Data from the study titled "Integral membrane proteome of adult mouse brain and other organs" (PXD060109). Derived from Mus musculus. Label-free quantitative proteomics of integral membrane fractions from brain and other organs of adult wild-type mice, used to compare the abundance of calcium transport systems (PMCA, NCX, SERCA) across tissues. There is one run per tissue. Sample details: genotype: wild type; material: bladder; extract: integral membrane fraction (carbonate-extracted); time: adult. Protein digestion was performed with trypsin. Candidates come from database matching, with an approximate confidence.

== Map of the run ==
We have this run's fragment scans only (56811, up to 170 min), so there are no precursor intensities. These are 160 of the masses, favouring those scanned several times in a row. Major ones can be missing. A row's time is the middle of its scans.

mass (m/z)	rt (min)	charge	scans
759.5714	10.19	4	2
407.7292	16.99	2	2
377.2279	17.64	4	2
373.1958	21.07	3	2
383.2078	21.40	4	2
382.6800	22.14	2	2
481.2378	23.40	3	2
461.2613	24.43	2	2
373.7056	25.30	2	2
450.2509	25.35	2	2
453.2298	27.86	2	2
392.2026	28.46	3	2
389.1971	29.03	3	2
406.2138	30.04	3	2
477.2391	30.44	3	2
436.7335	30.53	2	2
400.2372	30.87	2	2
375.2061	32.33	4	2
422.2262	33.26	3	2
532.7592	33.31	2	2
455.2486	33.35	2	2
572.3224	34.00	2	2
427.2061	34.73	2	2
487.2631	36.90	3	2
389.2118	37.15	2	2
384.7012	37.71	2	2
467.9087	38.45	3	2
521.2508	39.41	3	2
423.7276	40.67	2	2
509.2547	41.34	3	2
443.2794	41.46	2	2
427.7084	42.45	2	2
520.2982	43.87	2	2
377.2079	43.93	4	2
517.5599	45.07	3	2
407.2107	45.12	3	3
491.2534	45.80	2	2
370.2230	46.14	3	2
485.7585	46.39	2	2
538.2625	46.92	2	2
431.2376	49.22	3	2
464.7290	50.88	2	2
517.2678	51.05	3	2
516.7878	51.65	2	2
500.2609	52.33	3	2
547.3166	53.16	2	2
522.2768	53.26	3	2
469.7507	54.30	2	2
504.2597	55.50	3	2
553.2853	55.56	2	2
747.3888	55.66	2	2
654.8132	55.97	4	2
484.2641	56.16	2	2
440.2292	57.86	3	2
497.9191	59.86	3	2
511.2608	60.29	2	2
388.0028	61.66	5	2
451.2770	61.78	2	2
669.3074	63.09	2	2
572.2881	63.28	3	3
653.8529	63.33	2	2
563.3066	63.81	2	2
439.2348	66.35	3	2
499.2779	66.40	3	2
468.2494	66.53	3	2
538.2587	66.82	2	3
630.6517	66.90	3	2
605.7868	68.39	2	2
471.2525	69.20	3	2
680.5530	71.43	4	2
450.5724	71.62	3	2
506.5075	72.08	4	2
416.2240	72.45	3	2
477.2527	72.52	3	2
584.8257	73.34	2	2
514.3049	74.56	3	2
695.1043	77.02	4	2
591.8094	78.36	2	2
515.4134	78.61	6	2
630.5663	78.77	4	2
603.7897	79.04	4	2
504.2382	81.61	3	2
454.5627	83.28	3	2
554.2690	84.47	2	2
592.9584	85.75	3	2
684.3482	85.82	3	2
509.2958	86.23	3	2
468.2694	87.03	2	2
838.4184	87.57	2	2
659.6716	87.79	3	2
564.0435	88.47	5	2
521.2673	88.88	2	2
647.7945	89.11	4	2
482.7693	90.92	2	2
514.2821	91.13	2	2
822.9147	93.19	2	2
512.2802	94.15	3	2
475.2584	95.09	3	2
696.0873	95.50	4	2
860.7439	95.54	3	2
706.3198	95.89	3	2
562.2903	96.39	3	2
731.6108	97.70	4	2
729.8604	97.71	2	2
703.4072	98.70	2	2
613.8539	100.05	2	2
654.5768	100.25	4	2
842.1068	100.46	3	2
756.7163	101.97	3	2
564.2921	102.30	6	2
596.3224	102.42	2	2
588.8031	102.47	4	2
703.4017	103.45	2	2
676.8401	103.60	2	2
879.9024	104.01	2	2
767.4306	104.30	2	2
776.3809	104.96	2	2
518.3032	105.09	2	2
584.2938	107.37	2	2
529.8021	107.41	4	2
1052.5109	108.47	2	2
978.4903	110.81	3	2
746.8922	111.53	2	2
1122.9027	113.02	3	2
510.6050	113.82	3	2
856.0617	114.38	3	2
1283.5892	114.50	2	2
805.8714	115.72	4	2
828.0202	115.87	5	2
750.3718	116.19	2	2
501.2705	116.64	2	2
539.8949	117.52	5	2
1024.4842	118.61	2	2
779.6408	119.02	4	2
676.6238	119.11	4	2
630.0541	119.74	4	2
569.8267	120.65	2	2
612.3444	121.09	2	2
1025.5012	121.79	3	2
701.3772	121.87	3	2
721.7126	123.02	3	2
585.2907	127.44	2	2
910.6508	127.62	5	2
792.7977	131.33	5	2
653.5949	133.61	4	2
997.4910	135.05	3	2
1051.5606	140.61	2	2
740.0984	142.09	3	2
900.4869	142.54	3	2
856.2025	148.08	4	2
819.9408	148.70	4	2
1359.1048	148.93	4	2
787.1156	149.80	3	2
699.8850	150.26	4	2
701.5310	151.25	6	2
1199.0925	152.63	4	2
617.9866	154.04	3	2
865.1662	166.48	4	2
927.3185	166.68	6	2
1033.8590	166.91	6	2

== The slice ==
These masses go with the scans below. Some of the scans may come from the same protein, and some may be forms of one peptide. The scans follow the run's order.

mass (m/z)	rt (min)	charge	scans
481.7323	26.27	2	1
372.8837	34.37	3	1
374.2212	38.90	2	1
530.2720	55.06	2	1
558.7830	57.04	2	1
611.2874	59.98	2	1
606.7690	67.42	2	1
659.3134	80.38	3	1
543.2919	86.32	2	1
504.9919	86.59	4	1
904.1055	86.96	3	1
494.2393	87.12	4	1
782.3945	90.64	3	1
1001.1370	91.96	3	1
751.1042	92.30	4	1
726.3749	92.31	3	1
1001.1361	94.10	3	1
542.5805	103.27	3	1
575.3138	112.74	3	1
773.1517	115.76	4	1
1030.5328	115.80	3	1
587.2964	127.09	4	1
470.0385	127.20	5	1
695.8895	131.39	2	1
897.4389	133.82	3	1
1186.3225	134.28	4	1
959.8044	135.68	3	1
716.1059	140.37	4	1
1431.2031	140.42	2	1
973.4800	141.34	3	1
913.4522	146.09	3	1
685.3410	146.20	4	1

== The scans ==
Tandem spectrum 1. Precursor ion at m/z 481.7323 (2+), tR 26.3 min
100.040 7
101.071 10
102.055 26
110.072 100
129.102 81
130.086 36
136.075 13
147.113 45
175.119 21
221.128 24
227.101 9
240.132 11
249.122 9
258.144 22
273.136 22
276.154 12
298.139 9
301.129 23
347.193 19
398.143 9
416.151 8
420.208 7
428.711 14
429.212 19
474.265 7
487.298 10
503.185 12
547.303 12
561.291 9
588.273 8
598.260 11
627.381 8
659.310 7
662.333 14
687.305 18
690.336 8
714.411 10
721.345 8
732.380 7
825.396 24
Fragment assignments: 102.055 is imm E | 110.072 is imm H | 129.102 is y1-H2O | 130.086 is y1-NH3 | 136.075 is imm Y | 147.113 is y1 | 258.144 is y2-H2O | 273.136 is a2 | 276.154 is y2 | 301.129 is b2 | 347.193 is y3 | 398.143 is b3-H2O | 416.151 is b3 | 503.185 is b4 | 547.303 is y5 | 598.260 is b5-H2O | 659.310 is a6 | 662.333 is y6 | 687.305 is b6 | 825.396 is y7
Best match: HYDSIAEK
Certainty: secure

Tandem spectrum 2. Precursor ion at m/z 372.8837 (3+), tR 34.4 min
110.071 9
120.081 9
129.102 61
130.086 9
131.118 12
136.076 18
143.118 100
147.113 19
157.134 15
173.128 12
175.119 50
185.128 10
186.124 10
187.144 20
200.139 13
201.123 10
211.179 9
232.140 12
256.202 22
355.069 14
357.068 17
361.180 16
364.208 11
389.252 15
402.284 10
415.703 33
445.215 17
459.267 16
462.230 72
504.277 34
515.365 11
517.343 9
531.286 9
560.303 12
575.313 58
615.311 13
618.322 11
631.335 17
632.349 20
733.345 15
Fragment assignments: 175.119 is y1 | 200.139 is b2 | 517.343 is y4
Best match: KAD(+57.02)IDLTKR
Certainty: outside chance
Runners-up: KADID(+57.02)LTKR - outside chance
The peaks do not settle the modification site.

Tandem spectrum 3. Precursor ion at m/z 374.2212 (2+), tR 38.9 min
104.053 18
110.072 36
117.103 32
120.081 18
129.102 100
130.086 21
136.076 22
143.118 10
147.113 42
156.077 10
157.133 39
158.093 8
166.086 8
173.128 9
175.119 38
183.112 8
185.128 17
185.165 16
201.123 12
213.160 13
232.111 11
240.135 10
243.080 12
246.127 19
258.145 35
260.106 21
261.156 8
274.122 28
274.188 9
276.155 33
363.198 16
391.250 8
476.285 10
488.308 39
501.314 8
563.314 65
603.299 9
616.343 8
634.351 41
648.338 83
Fragment assignments: 157.133 is a2 | 158.093 is y1-NH3 | 175.119 is y1 | 185.128 is b2 | 363.198 is y3 | 476.285 is y4 | 563.314 is y5 | 616.343 is y6-H2O | 634.351 is y6
Best match: LASLTSR
Certainty: secure

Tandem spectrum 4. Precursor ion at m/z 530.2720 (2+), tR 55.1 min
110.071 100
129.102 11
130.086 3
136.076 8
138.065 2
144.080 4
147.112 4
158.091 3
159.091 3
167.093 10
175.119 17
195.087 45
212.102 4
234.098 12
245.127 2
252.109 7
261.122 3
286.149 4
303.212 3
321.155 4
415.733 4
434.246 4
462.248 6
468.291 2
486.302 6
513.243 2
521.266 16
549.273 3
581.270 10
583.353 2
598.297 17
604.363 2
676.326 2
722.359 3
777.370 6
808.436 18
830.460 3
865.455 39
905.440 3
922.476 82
Fragment assignments: 110.071 is imm H | 136.076 is imm Y | 158.091 is y1-NH3 | 167.093 is a2 | 175.119 is y1 | 195.087 is b2 | 212.102 is int. GGP | 234.098 is b3-H2O | 252.109 is b3 | 261.122 is int. PY | 321.155 is y2-NH3 | 462.248 is b5 | 521.266 is precursor-H2O++ | 581.270 is y4-NH3 | 598.297 is y4 | 722.359 is b7 | 808.436 is y6 | 865.455 is y7 | 922.476 is y8
Best match: HGGPLPYYR
Certainty: secure

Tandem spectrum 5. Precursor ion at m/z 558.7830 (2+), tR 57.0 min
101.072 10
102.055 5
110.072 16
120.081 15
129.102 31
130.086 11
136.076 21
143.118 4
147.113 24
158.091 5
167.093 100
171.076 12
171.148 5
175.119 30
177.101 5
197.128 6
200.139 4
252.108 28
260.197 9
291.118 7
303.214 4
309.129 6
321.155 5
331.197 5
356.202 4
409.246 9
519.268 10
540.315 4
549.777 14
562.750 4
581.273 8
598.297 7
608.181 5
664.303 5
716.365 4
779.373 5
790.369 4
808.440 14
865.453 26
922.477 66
Against scan 4, the neutral mass is about 57.02 Da heavier. The peaks in common include that scan's y1, y4, y6, y7 and y8. Shifted by that mass: scan 4's b2 to 252.108, b3 to 309.129, b5 to 519.268.
Fragment assignments: 110.072 is imm H | 136.076 is imm Y | 158.091 is y1-NH3 | 167.093 is a1 | 175.119 is y1 | 252.108 is b2 | 291.118 is b3-H2O | 309.129 is b3 | 321.155 is y2-NH3 | 519.268 is b5 | 549.777 is precursor-H2O++ | 581.273 is y4-NH3 | 598.297 is y4 | 808.440 is y6 | 865.453 is y7 | 922.477 is y8
Best match: H(+57.02)GGPLPYYR
Certainty: favoured
Runners-up: (+57.02)-HGGPLPYYR - outside chance
The peaks do not settle the modification site.

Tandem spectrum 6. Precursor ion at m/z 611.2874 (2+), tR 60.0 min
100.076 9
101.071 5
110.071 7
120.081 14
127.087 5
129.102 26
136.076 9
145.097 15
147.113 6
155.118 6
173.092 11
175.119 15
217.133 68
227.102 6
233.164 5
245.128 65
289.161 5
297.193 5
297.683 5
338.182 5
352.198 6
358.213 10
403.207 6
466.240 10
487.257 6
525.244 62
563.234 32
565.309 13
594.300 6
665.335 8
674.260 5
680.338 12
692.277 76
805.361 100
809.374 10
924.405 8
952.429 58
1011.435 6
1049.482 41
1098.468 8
Fragment assignments: 120.081 is imm F | 145.097 is a2 | 173.092 is b2 | 175.119 is y1 | 217.133 is int. PF-CO | 245.128 is int. PF | 289.161 is y3 | 358.213 is int. PFI | 403.207 is y4 | 487.257 is int. PFIE | 525.244 is y9++ | 563.234 is y5 | 674.260 is y6-H2O | 692.277 is y6 | 805.361 is y7 | 952.429 is y8 | 1049.482 is y9
Best match: ATPFIEC(+57.02)NGGR
Certainty: secure
Likely co-fragmented peptide: LPAKPEVSSDEDVQYR (3+), giving 338.182 is y2 | 466.240 is y3 | 565.309 is y4 | 680.338 is y5 | 809.374 is y6 | 924.405 is y7 | 1011.435 is y8 | 1098.468 is y9

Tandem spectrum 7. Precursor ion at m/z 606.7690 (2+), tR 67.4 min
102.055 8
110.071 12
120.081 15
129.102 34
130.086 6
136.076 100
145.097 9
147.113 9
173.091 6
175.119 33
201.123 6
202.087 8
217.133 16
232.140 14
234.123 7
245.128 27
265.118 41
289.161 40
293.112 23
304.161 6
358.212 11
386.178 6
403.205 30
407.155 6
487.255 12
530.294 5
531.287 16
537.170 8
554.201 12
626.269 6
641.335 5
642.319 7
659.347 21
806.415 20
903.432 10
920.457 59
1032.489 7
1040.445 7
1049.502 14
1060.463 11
Relative to scan 6, this peptide measures about 9.04 Da lighter. Shared peaks include scan 6's b2, y1, y3 and y4. Shifted by that mass: scan 6's y5 to 554.201, y9 to 1040.445.
Fragment assignments: 102.055 is imm E | 120.081 is imm F | 145.097 is a2 | 173.091 is b2 | 175.119 is y1 | 232.140 is y2 | 289.161 is y3 | 358.212 is int. PFI | 386.178 is y4-NH3 | 403.205 is y4 | 487.255 is int. PFIE | 530.294 is b5 | 537.170 is y5-NH3 | 554.201 is y5 | 641.335 is b6-H2O | 1040.445 is y9
Best match: ATPFIEC(+47.98)NGGR
Certainty: probable

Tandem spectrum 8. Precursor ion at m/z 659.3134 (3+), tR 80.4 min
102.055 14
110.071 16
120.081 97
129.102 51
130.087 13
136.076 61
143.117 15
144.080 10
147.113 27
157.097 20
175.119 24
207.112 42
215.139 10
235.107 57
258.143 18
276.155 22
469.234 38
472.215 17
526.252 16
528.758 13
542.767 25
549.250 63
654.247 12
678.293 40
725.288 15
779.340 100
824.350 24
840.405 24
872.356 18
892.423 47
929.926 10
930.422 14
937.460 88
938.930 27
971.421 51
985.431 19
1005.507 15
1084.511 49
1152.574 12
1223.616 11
Fragment assignments: 102.055 is imm E | 110.071 is imm H | 120.081 is imm F | 129.102 is a2 | 130.087 is y1-NH3 | 147.113 is y1 | 157.097 is b2 | 215.139 is int. LT | 258.143 is y2-H2O | 276.155 is y2 | 549.250 is y5 | 678.293 is y6 | 779.340 is y7 | 824.350 is b9 | 892.423 is y8 | 929.926 is y18-H2O++ | 930.422 is y18-NH3++ | 938.930 is y18++ | 971.421 is b10 | 1005.507 is y9 | 1084.511 is b11 | 1152.574 is y10 | 1223.616 is y11
Best match: VGGTDGHEAFLLTEGSEEK
Certainty: secure

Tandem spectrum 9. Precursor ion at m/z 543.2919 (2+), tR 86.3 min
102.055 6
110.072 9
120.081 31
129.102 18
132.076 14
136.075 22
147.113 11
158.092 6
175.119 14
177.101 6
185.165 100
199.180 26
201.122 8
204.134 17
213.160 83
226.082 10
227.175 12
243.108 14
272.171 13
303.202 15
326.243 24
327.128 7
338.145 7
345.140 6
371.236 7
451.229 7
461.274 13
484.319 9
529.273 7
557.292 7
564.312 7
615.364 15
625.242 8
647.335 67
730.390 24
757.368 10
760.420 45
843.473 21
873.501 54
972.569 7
Fragment assignments: 158.092 is y1-NH3 | 175.119 is y1 | 226.082 is b2-NH3 | 243.108 is b2 | 272.171 is y2 | 371.236 is y3 | 484.319 is y4 | 615.364 is y5 | 730.390 is y6 | 843.473 is y7
Best match: NQIDMLVPR
Certainty: secure
Likely co-fragmented peptide: LVLLGESAVGK (2+), giving 147.113 is y1 | 204.134 is y2 | 213.160 is b2 | 303.202 is y3 | 326.243 is b3 | 461.274 is y5 | 647.335 is y7 | 760.420 is y8 | 873.501 is y9 | 972.569 is y10

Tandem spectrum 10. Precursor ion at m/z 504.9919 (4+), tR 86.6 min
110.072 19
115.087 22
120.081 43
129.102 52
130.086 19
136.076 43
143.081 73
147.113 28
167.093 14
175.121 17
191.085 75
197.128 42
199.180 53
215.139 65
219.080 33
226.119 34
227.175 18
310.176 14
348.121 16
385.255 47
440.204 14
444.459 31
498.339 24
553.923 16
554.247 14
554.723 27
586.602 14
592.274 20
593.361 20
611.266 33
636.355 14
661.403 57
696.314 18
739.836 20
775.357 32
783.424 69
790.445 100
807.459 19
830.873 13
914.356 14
Fragment assignments: 110.072 is imm H | 120.081 is imm F | 129.102 is y1-H2O | 130.086 is y1-NH3 | 136.076 is imm Y | 147.113 is y1 | 215.139 is a2 | 310.176 is y2 | 444.459 is y14++++ | 554.723 is y7++ | 592.274 is y14+++ | 611.266 is y8++ | 696.314 is y10++ | 739.836 is y11++ | 775.357 is y12++ | 830.873 is y13-NH3++ | 914.356 is y6
Best match: ELPQASGLLH(+57.02)HC(+57.02)C(+57.02)FYK
Certainty: favoured
Runners-up: ELPQASGLLHH(+57.02)C(+57.02)C(+57.02)FYK - outside chance
The peaks do not settle the modification site.

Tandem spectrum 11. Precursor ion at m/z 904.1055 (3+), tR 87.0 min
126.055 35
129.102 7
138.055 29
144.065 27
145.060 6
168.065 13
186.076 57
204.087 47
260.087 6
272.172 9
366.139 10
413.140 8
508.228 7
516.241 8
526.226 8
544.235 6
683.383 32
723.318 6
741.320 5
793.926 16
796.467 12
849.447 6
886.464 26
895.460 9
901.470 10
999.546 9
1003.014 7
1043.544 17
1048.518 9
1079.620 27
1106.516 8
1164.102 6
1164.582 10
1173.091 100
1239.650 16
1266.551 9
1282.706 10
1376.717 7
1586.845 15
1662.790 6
Fragment assignments: 138.055 is oxonium HexNAc fragment | 144.065 is oxonium HexNAc fragment | 145.060 is b2 | 168.065 is oxonium HexNAc-2H2O | 186.076 is oxonium HexNAc-H2O | 204.087 is oxonium HexNAc | 260.087 is b3 | 272.172 is y2 | 366.139 is oxonium HexHexNAc | 413.140 is b6-H2O | 516.241 is a7 | 526.226 is b7-H2O | 544.235 is b7 | 683.383 is y6 | 741.320 is b9-H2O | 793.926 is y14++ | 796.467 is y7 | 849.447 is y15-NH3++ | 901.470 is y16++ | 1043.544 is y20++ | 1079.620 is y10 | 1106.516 is b12 | 1173.091 is Y0++ | 1239.650 is y11 | 1266.551 is b13 | 1376.717 is y12 | 1586.845 is y14 | 1662.790 is b17
Best match: SGDGGGLSQPLHC(+57.02)PSVLPSVQPR with O-linked sugar of composition HexNAc1Hex1 (+365.132 Da); the site is not settled
Certainty: probable

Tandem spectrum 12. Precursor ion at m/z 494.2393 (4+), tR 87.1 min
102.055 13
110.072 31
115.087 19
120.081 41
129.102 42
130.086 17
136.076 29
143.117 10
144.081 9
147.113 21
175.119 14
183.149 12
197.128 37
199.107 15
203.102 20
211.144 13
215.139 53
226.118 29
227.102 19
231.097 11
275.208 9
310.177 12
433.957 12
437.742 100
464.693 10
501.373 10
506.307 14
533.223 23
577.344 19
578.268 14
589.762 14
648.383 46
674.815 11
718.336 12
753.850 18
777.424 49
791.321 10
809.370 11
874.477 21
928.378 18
Fragment assignments: 102.055 is a1 | 110.072 is imm H | 120.081 is imm F | 129.102 is y1-H2O | 130.086 is y1-NH3 | 136.076 is imm Y | 147.113 is y1 | 215.139 is a2 | 310.177 is y2 | 464.693 is y6++ | 533.223 is y7++ | 589.762 is y8++ | 674.815 is y10++ | 718.336 is y11++ | 753.850 is y12++ | 791.321 is y5 | 809.370 is y13-NH3++ | 928.378 is y6
Best match: ELPQASGLLHHC(+57.02)C(+71.04)FYK
Certainty: favoured

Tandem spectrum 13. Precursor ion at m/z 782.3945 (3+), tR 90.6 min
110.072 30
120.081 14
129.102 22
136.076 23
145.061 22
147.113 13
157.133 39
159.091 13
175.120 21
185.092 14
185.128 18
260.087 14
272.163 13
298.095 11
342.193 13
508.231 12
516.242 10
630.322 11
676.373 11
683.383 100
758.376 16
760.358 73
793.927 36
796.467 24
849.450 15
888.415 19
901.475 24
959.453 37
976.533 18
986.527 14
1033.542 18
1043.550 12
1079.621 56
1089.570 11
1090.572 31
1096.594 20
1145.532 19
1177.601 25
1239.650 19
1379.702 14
Fragment assignments: 110.072 is imm H | 145.061 is b2 | 175.120 is y1 | 185.092 is int. PS | 260.087 is b3 | 298.095 is int. HC(+57.02) | 342.193 is y6++ | 508.231 is int. PLHC(+57.02) | 683.383 is y6 | 793.927 is y14++ | 796.467 is y7 | 849.450 is y15-NH3++ | 901.475 is y16++ | 986.527 is y18++ | 1043.550 is y20++ | 1079.621 is y10 | 1239.650 is y11
Best match: SGDGGGLSQPLHC(+57.02)PSVLPSVQPR
Certainty: probable
Likely co-fragmented peptide: LASFWAQPQDASSR (2+), giving 185.128 is b2 | 272.163 is b3 | 760.358 is y7 | 888.415 is y8 | 959.453 is y9 | 1145.532 is y10

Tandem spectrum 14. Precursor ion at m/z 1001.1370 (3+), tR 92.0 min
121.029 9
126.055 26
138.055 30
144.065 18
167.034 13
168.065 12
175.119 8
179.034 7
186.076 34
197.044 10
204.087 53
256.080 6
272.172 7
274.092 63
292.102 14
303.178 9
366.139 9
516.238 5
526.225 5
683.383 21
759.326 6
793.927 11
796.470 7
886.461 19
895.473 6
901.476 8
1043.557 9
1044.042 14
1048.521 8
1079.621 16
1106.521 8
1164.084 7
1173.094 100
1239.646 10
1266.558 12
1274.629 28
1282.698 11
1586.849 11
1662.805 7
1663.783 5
Fragment assignments: 138.055 is oxonium HexNAc fragment | 144.065 is oxonium HexNAc fragment | 168.065 is oxonium HexNAc-2H2O | 175.119 is y1 | 186.076 is oxonium HexNAc-H2O | 204.087 is oxonium HexNAc | 272.172 is y2 | 274.092 is oxonium NeuAc-H2O | 292.102 is oxonium NeuAc | 366.139 is oxonium HexHexNAc | 526.225 is b7-H2O | 683.383 is y6 | 759.326 is b9 | 793.927 is y14++ | 796.470 is y7 | 901.476 is y16++ | 1043.557 is y20++ | 1079.621 is y10 | 1106.521 is b12 | 1173.094 is Y0++ | 1239.646 is y11 | 1266.558 is b13 | 1274.629 is Y1++ | 1586.849 is y14 | 1662.805 is b17
Best match: SGDGGGLSQPLHC(+57.02)PSVLPSVQPR, carrying O-linked sugar of composition HexNAc1Hex1NeuAc1 (+656.228 Da) at an undetermined site
Certainty: probable

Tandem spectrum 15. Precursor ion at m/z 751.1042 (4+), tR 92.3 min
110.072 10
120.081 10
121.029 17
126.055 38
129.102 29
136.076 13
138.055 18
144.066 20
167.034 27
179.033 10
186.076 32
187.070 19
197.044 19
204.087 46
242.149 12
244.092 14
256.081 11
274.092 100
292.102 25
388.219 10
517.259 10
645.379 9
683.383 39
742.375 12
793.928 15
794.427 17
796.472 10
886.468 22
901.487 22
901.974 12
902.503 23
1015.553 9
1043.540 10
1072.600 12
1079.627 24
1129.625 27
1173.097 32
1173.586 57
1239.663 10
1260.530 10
Fragment assignments: nothing assigned
Best match: not identified

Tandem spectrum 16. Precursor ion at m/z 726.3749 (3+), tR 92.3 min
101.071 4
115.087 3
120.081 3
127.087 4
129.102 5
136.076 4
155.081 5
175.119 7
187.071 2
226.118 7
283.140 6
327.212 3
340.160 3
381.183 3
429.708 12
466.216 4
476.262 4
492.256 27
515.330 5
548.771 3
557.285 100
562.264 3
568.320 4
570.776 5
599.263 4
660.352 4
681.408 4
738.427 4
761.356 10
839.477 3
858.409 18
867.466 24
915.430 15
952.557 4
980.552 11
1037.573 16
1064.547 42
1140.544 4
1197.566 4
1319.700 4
Fragment assignments: 101.071 is imm Q | 120.081 is imm F | 127.087 is int. GP-CO | 155.081 is int. GP | 175.119 is y1 | 187.071 is int. GE | 226.118 is int. PQ | 283.140 is int. GPQ | 327.212 is b3 | 340.160 is int. GPQG | 381.183 is y7++ | 429.708 is y8++ | 492.256 is y4 | 562.264 is y11-NH3++ | 568.320 is b6 | 570.776 is y11++ | 660.352 is b14++ | 681.408 is b7 | 738.427 is b8 | 761.356 is y7 | 839.477 is a9 | 858.409 is y8 | 867.466 is b9 | 915.430 is y9 | 952.557 is a10 | 980.552 is b10 | 1037.573 is b11 | 1140.544 is y11 | 1197.566 is y12 | 1319.700 is b14
Best match: RGLP(+15.99)GALGEIGPQGPPGDP(+15.99)GFR
Certainty: uncertain
Runners-up: RGLP(+15.99)GALGEIGPQGPP(+15.99)GDPGFR - outside chance
The peaks do not settle the modification site.

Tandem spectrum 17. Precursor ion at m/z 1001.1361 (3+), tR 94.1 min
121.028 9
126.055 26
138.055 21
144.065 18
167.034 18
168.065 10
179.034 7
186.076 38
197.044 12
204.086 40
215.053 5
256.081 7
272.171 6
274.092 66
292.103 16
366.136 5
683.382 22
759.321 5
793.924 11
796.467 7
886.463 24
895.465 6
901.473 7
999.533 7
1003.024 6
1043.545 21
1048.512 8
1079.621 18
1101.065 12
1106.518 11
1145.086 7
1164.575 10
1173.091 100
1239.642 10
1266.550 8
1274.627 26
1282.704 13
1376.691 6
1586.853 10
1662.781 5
Fragment assignments: 138.055 is oxonium HexNAc fragment | 144.065 is oxonium HexNAc fragment | 168.065 is oxonium HexNAc-2H2O | 186.076 is oxonium HexNAc-H2O | 204.086 is oxonium HexNAc | 272.171 is y2 | 274.092 is oxonium NeuAc-H2O | 292.103 is oxonium NeuAc | 366.136 is oxonium HexHexNAc | 683.382 is y6 | 759.321 is b9 | 793.924 is y14++ | 796.467 is y7 | 901.473 is y16++ | 1043.545 is y20++ | 1079.621 is y10 | 1101.065 is y21++ | 1106.518 is b12 | 1173.091 is Y0++ | 1239.642 is y11 | 1266.550 is b13 | 1274.627 is Y1++ | 1376.691 is y12 | 1586.853 is y14 | 1662.781 is b17
Best match: SGDGGGLSQPLHC(+57.02)PSVLPSVQPR and O-linked sugar of composition HexNAc1Hex1NeuAc1 (+656.228 Da), position not fixed by the fragments
Certainty: probable

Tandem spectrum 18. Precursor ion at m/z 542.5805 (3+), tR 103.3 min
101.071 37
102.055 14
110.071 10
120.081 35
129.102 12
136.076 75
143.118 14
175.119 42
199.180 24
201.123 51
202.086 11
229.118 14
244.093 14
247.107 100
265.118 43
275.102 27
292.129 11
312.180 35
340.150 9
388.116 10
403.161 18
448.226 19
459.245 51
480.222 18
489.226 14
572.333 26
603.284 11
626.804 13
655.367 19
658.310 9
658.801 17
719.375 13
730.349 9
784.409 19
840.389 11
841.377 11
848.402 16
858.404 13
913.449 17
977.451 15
Fragment assignments: 101.071 is imm Q | 102.055 is a1 | 110.071 is imm H | 120.081 is imm F | 136.076 is imm Y | 175.119 is y1 | 201.123 is int. DI-CO | 229.118 is int. DI | 244.093 is int. QD | 265.118 is a2 | 275.102 is b2-H2O | 292.129 is int. YQ | 312.180 is y2 | 403.161 is b3-H2O | 459.245 is y3 | 480.222 is y7-H2O++ | 489.226 is y7++ | 572.333 is y4 | 603.284 is y9++ | 655.367 is y5-CH4SO | 658.310 is y10-H2O++ | 658.801 is y10-NH3++ | 719.375 is y5 | 784.409 is y6-CH4SO | 848.402 is y6 | 913.449 is y7-CH4SO | 977.451 is y7
Best match: EYQDIEEM(+15.99)IFHR
Certainty: secure

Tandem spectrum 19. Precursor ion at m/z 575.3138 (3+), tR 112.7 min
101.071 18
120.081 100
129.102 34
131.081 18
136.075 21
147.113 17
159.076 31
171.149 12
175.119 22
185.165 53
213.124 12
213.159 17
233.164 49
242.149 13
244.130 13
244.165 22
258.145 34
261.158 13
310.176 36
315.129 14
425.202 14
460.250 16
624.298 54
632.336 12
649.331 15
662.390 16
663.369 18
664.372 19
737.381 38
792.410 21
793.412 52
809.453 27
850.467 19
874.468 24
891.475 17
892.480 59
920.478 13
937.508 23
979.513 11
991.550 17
Fragment assignments: 101.071 is imm Q | 120.081 is imm F | 129.102 is y1-H2O | 136.075 is imm Y | 147.113 is y1 | 233.164 is a2 | 242.149 is int. QL | 244.130 is b4-NH3++ | 261.158 is b2 | 310.176 is y2 | 315.129 is int. AQD | 425.202 is y3 | 624.298 is y5 | 632.336 is b5 | 737.381 is y6 | 850.467 is y7 | 874.468 is b7 | 979.513 is y8
Best match: FIDKQLELLAQDYK
Certainty: secure
Likely co-fragmented peptide: SAVVEMLIMR (2+), giving 159.076 is b2 | 175.119 is y1 | 258.145 is b3 | 663.369 is y5 | 792.410 is y6 | 891.475 is y7

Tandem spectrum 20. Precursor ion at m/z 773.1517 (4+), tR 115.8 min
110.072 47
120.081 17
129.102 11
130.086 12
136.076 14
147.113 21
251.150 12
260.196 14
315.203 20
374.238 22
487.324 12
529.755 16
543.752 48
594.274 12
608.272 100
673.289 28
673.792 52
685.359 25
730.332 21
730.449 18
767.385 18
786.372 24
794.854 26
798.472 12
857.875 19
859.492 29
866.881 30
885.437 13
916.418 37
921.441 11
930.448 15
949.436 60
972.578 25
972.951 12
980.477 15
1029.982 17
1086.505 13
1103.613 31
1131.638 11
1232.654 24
Fragment assignments: 110.072 is imm H | 120.081 is imm F | 129.102 is y1-H2O | 130.086 is y1-NH3 | 147.113 is y1 | 251.150 is b2 | 315.203 is y3 | 798.472 is y7 | 921.441 is b18-H2O++ | 930.448 is b18++ | 1131.638 is y10
Best match: HLGPGLVDAAQARPSDNC(+57.02)VFSVELQLPAK
Certainty: uncertain
Likely co-fragmented peptide: TREGNDLYHEMIESGVINLK (3+), giving 260.196 is y2 | 374.238 is y3 | 487.324 is y4 | 673.289 is b6 | 730.449 is y7 | 786.372 is b7 | 859.492 is y8 | 949.436 is b8 | 972.578 is y9 | 1103.613 is y10 | 1232.654 is y11

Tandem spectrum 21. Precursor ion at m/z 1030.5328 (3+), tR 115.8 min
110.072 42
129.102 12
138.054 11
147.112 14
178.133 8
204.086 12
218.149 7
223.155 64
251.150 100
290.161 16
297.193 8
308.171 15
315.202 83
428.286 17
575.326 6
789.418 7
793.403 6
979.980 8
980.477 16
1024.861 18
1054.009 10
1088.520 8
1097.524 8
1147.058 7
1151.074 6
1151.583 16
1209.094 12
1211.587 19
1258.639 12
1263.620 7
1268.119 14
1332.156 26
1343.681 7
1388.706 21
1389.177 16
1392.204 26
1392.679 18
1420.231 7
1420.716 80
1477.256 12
Fragment assignments: 110.072 is imm H | 129.102 is y1-H2O | 147.112 is y1 | 218.149 is y2 | 223.155 is a2 | 251.150 is b2 | 290.161 is b3-H2O | 297.193 is y3-H2O | 308.171 is b3 | 315.202 is y3 | 428.286 is y4 | 575.326 is b6 | 789.418 is b8 | 793.403 is b16++ | 979.980 is b19++ | 980.477 is b19++ isotope | 1024.861 is precursor-NH3+++ | 1088.520 is b21-NH3++ | 1151.074 is y21++ | 1151.583 is y21++ isotope | 1258.639 is b24-H2O++ | 1420.231 is y27++
Best match: HLGPGLVDAAQARPSDNC(+57.02)VFSVELQLPAK
Certainty: probable

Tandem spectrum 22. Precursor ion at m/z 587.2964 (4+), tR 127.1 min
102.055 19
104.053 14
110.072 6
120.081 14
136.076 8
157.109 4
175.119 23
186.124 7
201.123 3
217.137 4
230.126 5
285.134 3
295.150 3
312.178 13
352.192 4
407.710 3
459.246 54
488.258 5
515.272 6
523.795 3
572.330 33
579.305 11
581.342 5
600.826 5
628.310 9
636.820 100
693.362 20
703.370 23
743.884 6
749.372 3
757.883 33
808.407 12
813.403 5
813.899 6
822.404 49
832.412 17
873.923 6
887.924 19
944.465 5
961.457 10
Compared with scan 18, this peptide measures about 720.44 Da heavier. Shared peaks include that scan's y1, y2, y3 and y4.
Fragment assignments: 102.055 is imm E | 104.053 is imm M | 110.072 is imm H | 120.081 is imm F | 136.076 is imm Y | 157.109 is y1-H2O | 175.119 is y1 | 230.126 is y3++ | 285.134 is int. FH | 295.150 is y2-NH3 | 312.178 is y2 | 352.192 is y5++ | 459.246 is y3 | 515.272 is b8++ | 572.330 is y4 | 579.305 is b9++ | 581.342 is b5 | 628.310 is b10-NH3++ | 636.820 is b10++ | 693.362 is b11++ | 703.370 is y5 | 749.372 is b12-NH3++ | 757.883 is b12++ | 813.403 is b13-H2O++ | 813.899 is b13-NH3++ | 822.404 is b13++ | 832.412 is y6 | 887.924 is b14++ | 944.465 is b15++ | 961.457 is y7
Best match: RPVLDREYQDIEEMIFHR
Certainty: secure

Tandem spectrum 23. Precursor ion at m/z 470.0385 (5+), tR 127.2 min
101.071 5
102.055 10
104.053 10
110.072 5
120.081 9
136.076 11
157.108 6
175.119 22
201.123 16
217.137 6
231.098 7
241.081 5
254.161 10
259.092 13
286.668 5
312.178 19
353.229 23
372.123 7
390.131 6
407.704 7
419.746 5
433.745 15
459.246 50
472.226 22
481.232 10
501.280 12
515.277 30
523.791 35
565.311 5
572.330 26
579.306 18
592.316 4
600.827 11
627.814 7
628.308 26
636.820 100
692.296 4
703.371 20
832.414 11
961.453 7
The same neutral mass as scan 22, at another charge and at about the same time. The peaks in common include that scan's b10++, y1, y2, y3, y4, y5, y6 and y7.
Fragment assignments: 101.071 is imm Q | 102.055 is imm E | 104.053 is imm M | 110.072 is imm H | 120.081 is imm F | 136.076 is imm Y | 157.108 is y1-H2O | 175.119 is y1 | 231.098 is int. EE-CO | 241.081 is int. EE-H2O | 254.161 is b2 | 259.092 is int. EE | 286.668 is y4++ | 312.178 is y2 | 353.229 is b3 | 372.123 is int. EEM-H2O | 390.131 is int. EEM | 407.704 is y6-H2O++ | 433.745 is b7++ | 459.246 is y3 | 472.226 is y7-H2O++ | 481.232 is y7++ | 515.277 is b8++ | 572.330 is y4 | 579.306 is b9++ | 627.814 is b10-H2O++ | 628.308 is b10-NH3++ | 636.820 is b10++ | 703.371 is y5 | 832.414 is y6 | 961.453 is y7
Best match: RPVLDREYQDIEEMIFHR
Certainty: secure

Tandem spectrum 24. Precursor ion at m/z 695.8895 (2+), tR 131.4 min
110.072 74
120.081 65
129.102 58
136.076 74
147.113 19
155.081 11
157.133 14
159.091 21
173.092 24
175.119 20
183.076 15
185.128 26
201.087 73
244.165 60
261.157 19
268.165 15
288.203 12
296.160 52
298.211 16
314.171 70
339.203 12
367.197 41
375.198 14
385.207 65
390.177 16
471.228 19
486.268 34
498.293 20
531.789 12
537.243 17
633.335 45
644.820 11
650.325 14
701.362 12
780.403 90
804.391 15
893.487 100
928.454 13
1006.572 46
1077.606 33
Fragment assignments: 120.081 is imm F | 129.102 is y1-H2O | 147.113 is y1 | 157.133 is int. AL-CO | 173.092 is a2 | 183.076 is b2-H2O | 185.128 is int. AL | 201.087 is b2 | 244.165 is y2 | 261.157 is int. IF | 296.160 is b3-H2O | 298.211 is int. LAI | 314.171 is b3 | 367.197 is b4-H2O | 385.207 is b4 | 390.177 is int. FGGQ | 486.268 is y5 | 498.293 is b5 | 633.335 is y6 | 780.403 is y7 | 893.487 is y8 | 1006.572 is y9 | 1077.606 is y10
Best match: EALAIIFFGGQPK
Certainty: secure

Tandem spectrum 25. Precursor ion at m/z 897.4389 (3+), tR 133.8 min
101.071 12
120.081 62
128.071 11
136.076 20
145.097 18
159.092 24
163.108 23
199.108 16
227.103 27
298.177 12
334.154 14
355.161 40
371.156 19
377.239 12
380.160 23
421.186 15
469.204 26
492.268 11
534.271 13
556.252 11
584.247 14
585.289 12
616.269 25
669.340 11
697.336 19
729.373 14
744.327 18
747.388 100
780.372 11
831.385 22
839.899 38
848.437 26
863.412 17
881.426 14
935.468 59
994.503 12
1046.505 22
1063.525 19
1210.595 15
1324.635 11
Fragment assignments: nothing assigned
Best match: no confident match

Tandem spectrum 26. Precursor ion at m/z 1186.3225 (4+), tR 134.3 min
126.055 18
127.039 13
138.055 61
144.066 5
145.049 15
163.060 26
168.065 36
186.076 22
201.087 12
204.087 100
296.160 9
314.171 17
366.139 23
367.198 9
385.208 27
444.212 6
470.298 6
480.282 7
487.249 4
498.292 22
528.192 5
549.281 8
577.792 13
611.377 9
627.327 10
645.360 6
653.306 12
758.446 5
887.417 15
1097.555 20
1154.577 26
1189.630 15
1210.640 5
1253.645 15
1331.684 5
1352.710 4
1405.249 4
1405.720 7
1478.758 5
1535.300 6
Fragment assignments: nothing assigned
Best match: none found

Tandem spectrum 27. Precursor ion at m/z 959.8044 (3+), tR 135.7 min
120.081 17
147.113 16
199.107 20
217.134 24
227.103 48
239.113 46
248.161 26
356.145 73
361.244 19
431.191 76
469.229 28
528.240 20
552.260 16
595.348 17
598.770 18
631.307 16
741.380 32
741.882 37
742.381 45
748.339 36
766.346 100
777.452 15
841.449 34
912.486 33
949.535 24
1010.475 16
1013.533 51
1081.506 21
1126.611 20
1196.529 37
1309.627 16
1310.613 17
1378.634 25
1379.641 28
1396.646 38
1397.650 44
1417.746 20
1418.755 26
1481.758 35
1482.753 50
Fragment assignments: 120.081 is imm F | 147.113 is y1 | 199.107 is int. PE-CO | 227.103 is int. PE | 239.113 is b2 | 248.161 is y2 | 356.145 is int. PEE | 361.244 is y3 | 431.191 is int. SQSQ | 469.229 is int. PEEL | 528.240 is int. PSQSQ | 595.348 is y5 | 598.770 is b11++ | 631.307 is int. PFADLS | 741.380 is y13++ | 741.882 is y13++ isotope | 742.381 is y6 | 748.339 is b7-H2O | 766.346 is b7 | 777.452 is y7-CH4SO | 841.449 is y7 | 912.486 is y8 | 949.535 is y9-CH4SO | 1010.475 is b9 | 1013.533 is y9 | 1081.506 is b10 | 1126.611 is y10 | 1196.529 is b11 | 1309.627 is b12 | 1378.634 is b13-H2O | 1379.641 is b13-H2O isotope | 1396.646 is b13 | 1397.650 is b13 isotope | 1481.758 is y13 | 1482.753 is y13 isotope
Best match: THPSQSQPFADLSPEELTAVM(+15.99)SFLTK
Certainty: secure

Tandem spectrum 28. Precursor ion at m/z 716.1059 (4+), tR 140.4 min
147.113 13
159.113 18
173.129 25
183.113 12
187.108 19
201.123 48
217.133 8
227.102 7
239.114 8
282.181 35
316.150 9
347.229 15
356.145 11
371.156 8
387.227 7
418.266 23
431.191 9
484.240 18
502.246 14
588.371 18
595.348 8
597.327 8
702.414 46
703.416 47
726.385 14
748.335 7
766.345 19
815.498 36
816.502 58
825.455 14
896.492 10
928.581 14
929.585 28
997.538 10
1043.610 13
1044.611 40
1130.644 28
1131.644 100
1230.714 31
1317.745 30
Against scan 27, this peptide measures about 16.00 Da lighter. Shared peaks include scan 27's b2, b7, y1 and y5. Shifted by that mass: that scan's y6 to 726.385, y7 to 825.455, y8 to 896.492, y9 to 997.538.
Fragment assignments: 147.113 is y1 | 239.114 is b2 | 595.348 is y5 | 726.385 is y6 | 748.335 is b7-H2O | 766.345 is b7 | 825.455 is y7 | 896.492 is y8 | 997.538 is y9
Best match: THPSQSQPFADLSPEELTAVMSFLTK
Certainty: probable
Likely co-fragmented peptide: ISVSDLINGIASLK (2+), giving 201.123 is b2 | 347.229 is y3 | 387.227 is b4 | 418.266 is y4 | 588.371 is y6 | 702.414 is y7 | 815.498 is y8 | 928.581 is y9 | 1043.610 is y10 | 1130.644 is y11

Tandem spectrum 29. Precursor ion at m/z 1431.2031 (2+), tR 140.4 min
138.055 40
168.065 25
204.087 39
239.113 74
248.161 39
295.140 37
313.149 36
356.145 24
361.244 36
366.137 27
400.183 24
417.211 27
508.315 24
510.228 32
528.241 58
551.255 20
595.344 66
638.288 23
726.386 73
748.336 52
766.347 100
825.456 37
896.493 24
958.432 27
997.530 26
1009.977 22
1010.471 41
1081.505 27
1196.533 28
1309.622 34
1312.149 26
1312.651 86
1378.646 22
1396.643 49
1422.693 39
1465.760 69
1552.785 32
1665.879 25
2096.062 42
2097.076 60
Same neutral mass as scan 28, in a different charge state and at about the same time. The peaks in common include scan 28's b2, b7, y5, y6, y7, y8 and y9.
Fragment assignments: 239.113 is b2 | 248.161 is y2 | 295.140 is int. PSQ-H2O | 313.149 is int. PSQ | 356.145 is int. PEE | 361.244 is y3 | 400.183 is int. PSQS | 508.315 is y4 | 528.241 is int. PSQSQ | 551.255 is b5 | 595.344 is y5 | 638.288 is b6 | 726.386 is y6 | 748.336 is b7-H2O | 766.347 is b7 | 825.456 is y7 | 896.493 is y8 | 997.530 is y9 | 1009.977 is b19-H2O++ | 1010.471 is b9 | 1081.505 is b10 | 1196.533 is b11 | 1309.622 is b12 | 1312.149 is y24++ | 1378.646 is b13-H2O | 1396.643 is b13 | 1422.693 is precursor-NH3++ | 1465.760 is y13 | 1552.785 is y14 | 1665.879 is y15 | 2096.062 is y19 | 2097.076 is y19 isotope
Best match: THPSQSQPFADLSPEELTAVMSFLTK
Certainty: secure

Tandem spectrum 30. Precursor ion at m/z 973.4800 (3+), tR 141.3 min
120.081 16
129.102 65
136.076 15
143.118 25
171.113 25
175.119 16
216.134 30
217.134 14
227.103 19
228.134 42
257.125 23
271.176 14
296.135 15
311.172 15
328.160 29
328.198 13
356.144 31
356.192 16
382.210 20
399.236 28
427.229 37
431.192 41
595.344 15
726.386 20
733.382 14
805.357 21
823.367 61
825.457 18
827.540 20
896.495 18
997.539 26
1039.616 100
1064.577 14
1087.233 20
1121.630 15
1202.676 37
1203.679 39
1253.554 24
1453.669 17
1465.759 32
Fragment assignments: 120.081 is imm F | 129.102 is y1-H2O | 296.135 is b2 | 356.144 is int. PEE | 431.192 is int. SQSQ | 595.344 is y5 | 726.386 is y6 | 733.382 is y13++ | 805.357 is b7-H2O | 823.367 is b7 | 825.457 is y7 | 896.495 is y8 | 997.539 is y9 | 1253.554 is b11 | 1453.669 is b13 | 1465.759 is y13
Best match: TH(+57.02)PSQSQPFADLSPEELTAVMSFLTK
Certainty: outside chance
Runners-up: (+57.02)-THPSQSQPFADLSPEELTAVMSFLTK - outside chance
The peaks do not settle the modification site.

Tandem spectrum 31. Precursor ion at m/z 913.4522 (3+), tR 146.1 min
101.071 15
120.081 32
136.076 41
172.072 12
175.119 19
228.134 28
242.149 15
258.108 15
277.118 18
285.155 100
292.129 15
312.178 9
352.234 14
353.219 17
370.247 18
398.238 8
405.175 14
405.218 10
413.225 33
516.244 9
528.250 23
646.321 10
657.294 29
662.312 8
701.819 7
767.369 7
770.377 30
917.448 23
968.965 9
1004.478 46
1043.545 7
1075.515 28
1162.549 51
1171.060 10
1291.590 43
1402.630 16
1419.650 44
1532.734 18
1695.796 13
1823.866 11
Fragment assignments: 101.071 is imm Q | 120.081 is imm F | 136.076 is imm Y | 172.072 is int. NG | 175.119 is y1 | 228.134 is b2 | 242.149 is int. QL | 258.108 is int. EQ | 277.118 is int. FE | 285.155 is b3 | 292.129 is int. GAY | 312.178 is y2 | 370.247 is a4 | 398.238 is b4 | 405.175 is int. FEQ | 413.225 is y3 | 528.250 is y4 | 657.294 is y5 | 701.819 is y12-NH3++ | 770.377 is y6 | 917.448 is y7 | 968.965 is y17++ | 1004.478 is y8 | 1043.545 is b10 | 1075.515 is y9 | 1162.549 is y10 | 1171.060 is y20++ | 1291.590 is y11 | 1402.630 is y12-NH3 | 1419.650 is y12 | 1532.734 is y13 | 1695.796 is y14 | 1823.866 is y16
Best match: INGIFEQLGAYIQESASFLEDTHR
Certainty: secure

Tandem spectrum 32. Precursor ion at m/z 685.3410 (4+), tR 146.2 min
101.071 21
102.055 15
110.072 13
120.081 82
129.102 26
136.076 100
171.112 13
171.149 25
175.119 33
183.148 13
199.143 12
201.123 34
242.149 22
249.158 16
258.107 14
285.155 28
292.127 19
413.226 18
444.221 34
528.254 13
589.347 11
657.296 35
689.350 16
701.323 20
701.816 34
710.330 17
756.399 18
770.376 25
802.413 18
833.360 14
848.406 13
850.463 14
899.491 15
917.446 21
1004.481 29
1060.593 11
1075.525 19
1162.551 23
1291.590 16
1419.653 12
The same neutral mass as scan 31, in a different charge state and at about the same time. Recurring here: that scan's y5, y6, y7, y8, y9, y10, y11 and y12.
Fragment assignments: 101.071 is imm Q | 102.055 is imm E | 110.072 is imm H | 120.081 is imm F | 136.076 is imm Y | 171.112 is int. GI | 175.119 is y1 | 242.149 is int. QL | 258.107 is int. EQ | 285.155 is b3 | 292.127 is int. GAY | 413.226 is y3 | 528.254 is y4 | 657.296 is y5 | 701.323 is y12-H2O++ | 701.816 is y12-NH3++ | 710.330 is y12++ | 770.376 is y6 | 802.413 is b7 | 848.406 is y14++ | 917.446 is y7 | 1004.481 is y8 | 1075.525 is y9 | 1162.551 is y10 | 1291.590 is y11 | 1419.653 is y12
Best match: INGIFEQLGAYIQESASFLEDTHR
Certainty: secure

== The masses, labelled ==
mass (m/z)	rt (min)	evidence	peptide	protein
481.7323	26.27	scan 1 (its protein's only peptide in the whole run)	HYDSIAEK	Ap1ar (rests on one peptide)
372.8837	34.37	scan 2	KAD(+57.02)IDLTKR (only a guess)	Rps18, if the peptide is right
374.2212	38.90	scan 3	LASLTSR	Mfn2 (or a close relative)
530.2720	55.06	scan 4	HGGPLPYYR	Aoc3 (or a close relative)
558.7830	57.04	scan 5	H(+57.02)GGPLPYYR (site uncertain)	Aoc3 (or a close relative)
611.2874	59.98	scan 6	ATPFIEC(+57.02)NGGR	Col4a2
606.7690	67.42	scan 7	ATPFIEC(+47.98)NGGR	Col4a2
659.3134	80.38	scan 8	VGGTDGHEAFLLTEGSEEK	Mfn2
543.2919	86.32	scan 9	NQIDMLVPR	Mfn2
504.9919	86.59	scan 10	ELPQASGLLH(+57.02)HC(+57.02)C(+57.02)FYK (uncertain)	Aoc3, if the peptide is right
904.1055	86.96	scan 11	SGDGGGLSQPLHC(+57.02)PSVLPSVQPR, carrying O-linked sugar of composition HexNAc1Hex1 (+365.132 Da) at an undetermined site	Aoc3
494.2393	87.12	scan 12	ELPQASGLLHHC(+57.02)C(+71.04)FYK (uncertain)	Aoc3, if the peptide is right
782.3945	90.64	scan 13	SGDGGGLSQPLHC(+57.02)PSVLPSVQPR	Aoc3
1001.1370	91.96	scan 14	SGDGGGLSQPLHC(+57.02)PSVLPSVQPR, carrying O-linked sugar of composition HexNAc1Hex1NeuAc1 (+656.228 Da) at an undetermined site	Aoc3
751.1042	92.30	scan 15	not assigned	-
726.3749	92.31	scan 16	RGLP(+15.99)GALGEIGPQGPPGDP(+15.99)GFR (uncertain)	Col4a2, if the peptide is right
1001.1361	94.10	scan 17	SGDGGGLSQPLHC(+57.02)PSVLPSVQPR plus O-linked sugar of composition HexNAc1Hex1NeuAc1 (+656.228 Da), site not determined	Aoc3
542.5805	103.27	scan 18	EYQDIEEM(+15.99)IFHR	Aoc3
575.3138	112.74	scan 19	FIDKQLELLAQDYK	Mfn2
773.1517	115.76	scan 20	HLGPGLVDAAQARPSDNC(+57.02)VFSVELQLPAK (uncertain)	Aoc3 (or a close relative), if the peptide is right
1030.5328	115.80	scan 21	HLGPGLVDAAQARPSDNC(+57.02)VFSVELQLPAK	Aoc3 (or a close relative)
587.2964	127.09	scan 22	RPVLDREYQDIEEMIFHR	Aoc3
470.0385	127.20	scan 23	RPVLDREYQDIEEMIFHR	Aoc3
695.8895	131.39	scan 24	EALAIIFFGGQPK	Aoc3 (or a close relative)
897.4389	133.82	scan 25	not assigned	-
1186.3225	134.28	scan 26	not assigned	-
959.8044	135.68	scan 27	THPSQSQPFADLSPEELTAVM(+15.99)SFLTK	Aoc3
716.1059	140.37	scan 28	THPSQSQPFADLSPEELTAVMSFLTK	Aoc3
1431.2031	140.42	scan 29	THPSQSQPFADLSPEELTAVMSFLTK	Aoc3
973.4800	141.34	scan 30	TH(+57.02)PSQSQPFADLSPEELTAVMSFLTK (only a guess)	Aoc3, if the peptide is right
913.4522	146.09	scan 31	INGIFEQLGAYIQESASFLEDTHR	Mfn2
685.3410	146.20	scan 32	INGIFEQLGAYIQESASFLEDTHR	Mfn2

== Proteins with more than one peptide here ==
- Scans 3, 8, 9, 19, 31 and 32: 5 peptides of Mitofusin-2 (Mfn2, Q80U63). These scans cover residues 39-62, 136-154, 403-416, 511-519 and 607-613 of its 757 residues. 1 of the peptides could also come from a close relative.
- Scans 4, 5, 11, 13, 14, 17, 18, 21, 22, 23, 24, 27, 28 and 29: 7 peptides of Amine oxidase [copper-containing] 3 (Aoc3, O70423). These scans cover residues 29-106, 123-135 and 160-186 of its 765 residues. 3 of the peptides could also come from a close relative. Scans 10, 12, 20 and 30 may belong here too.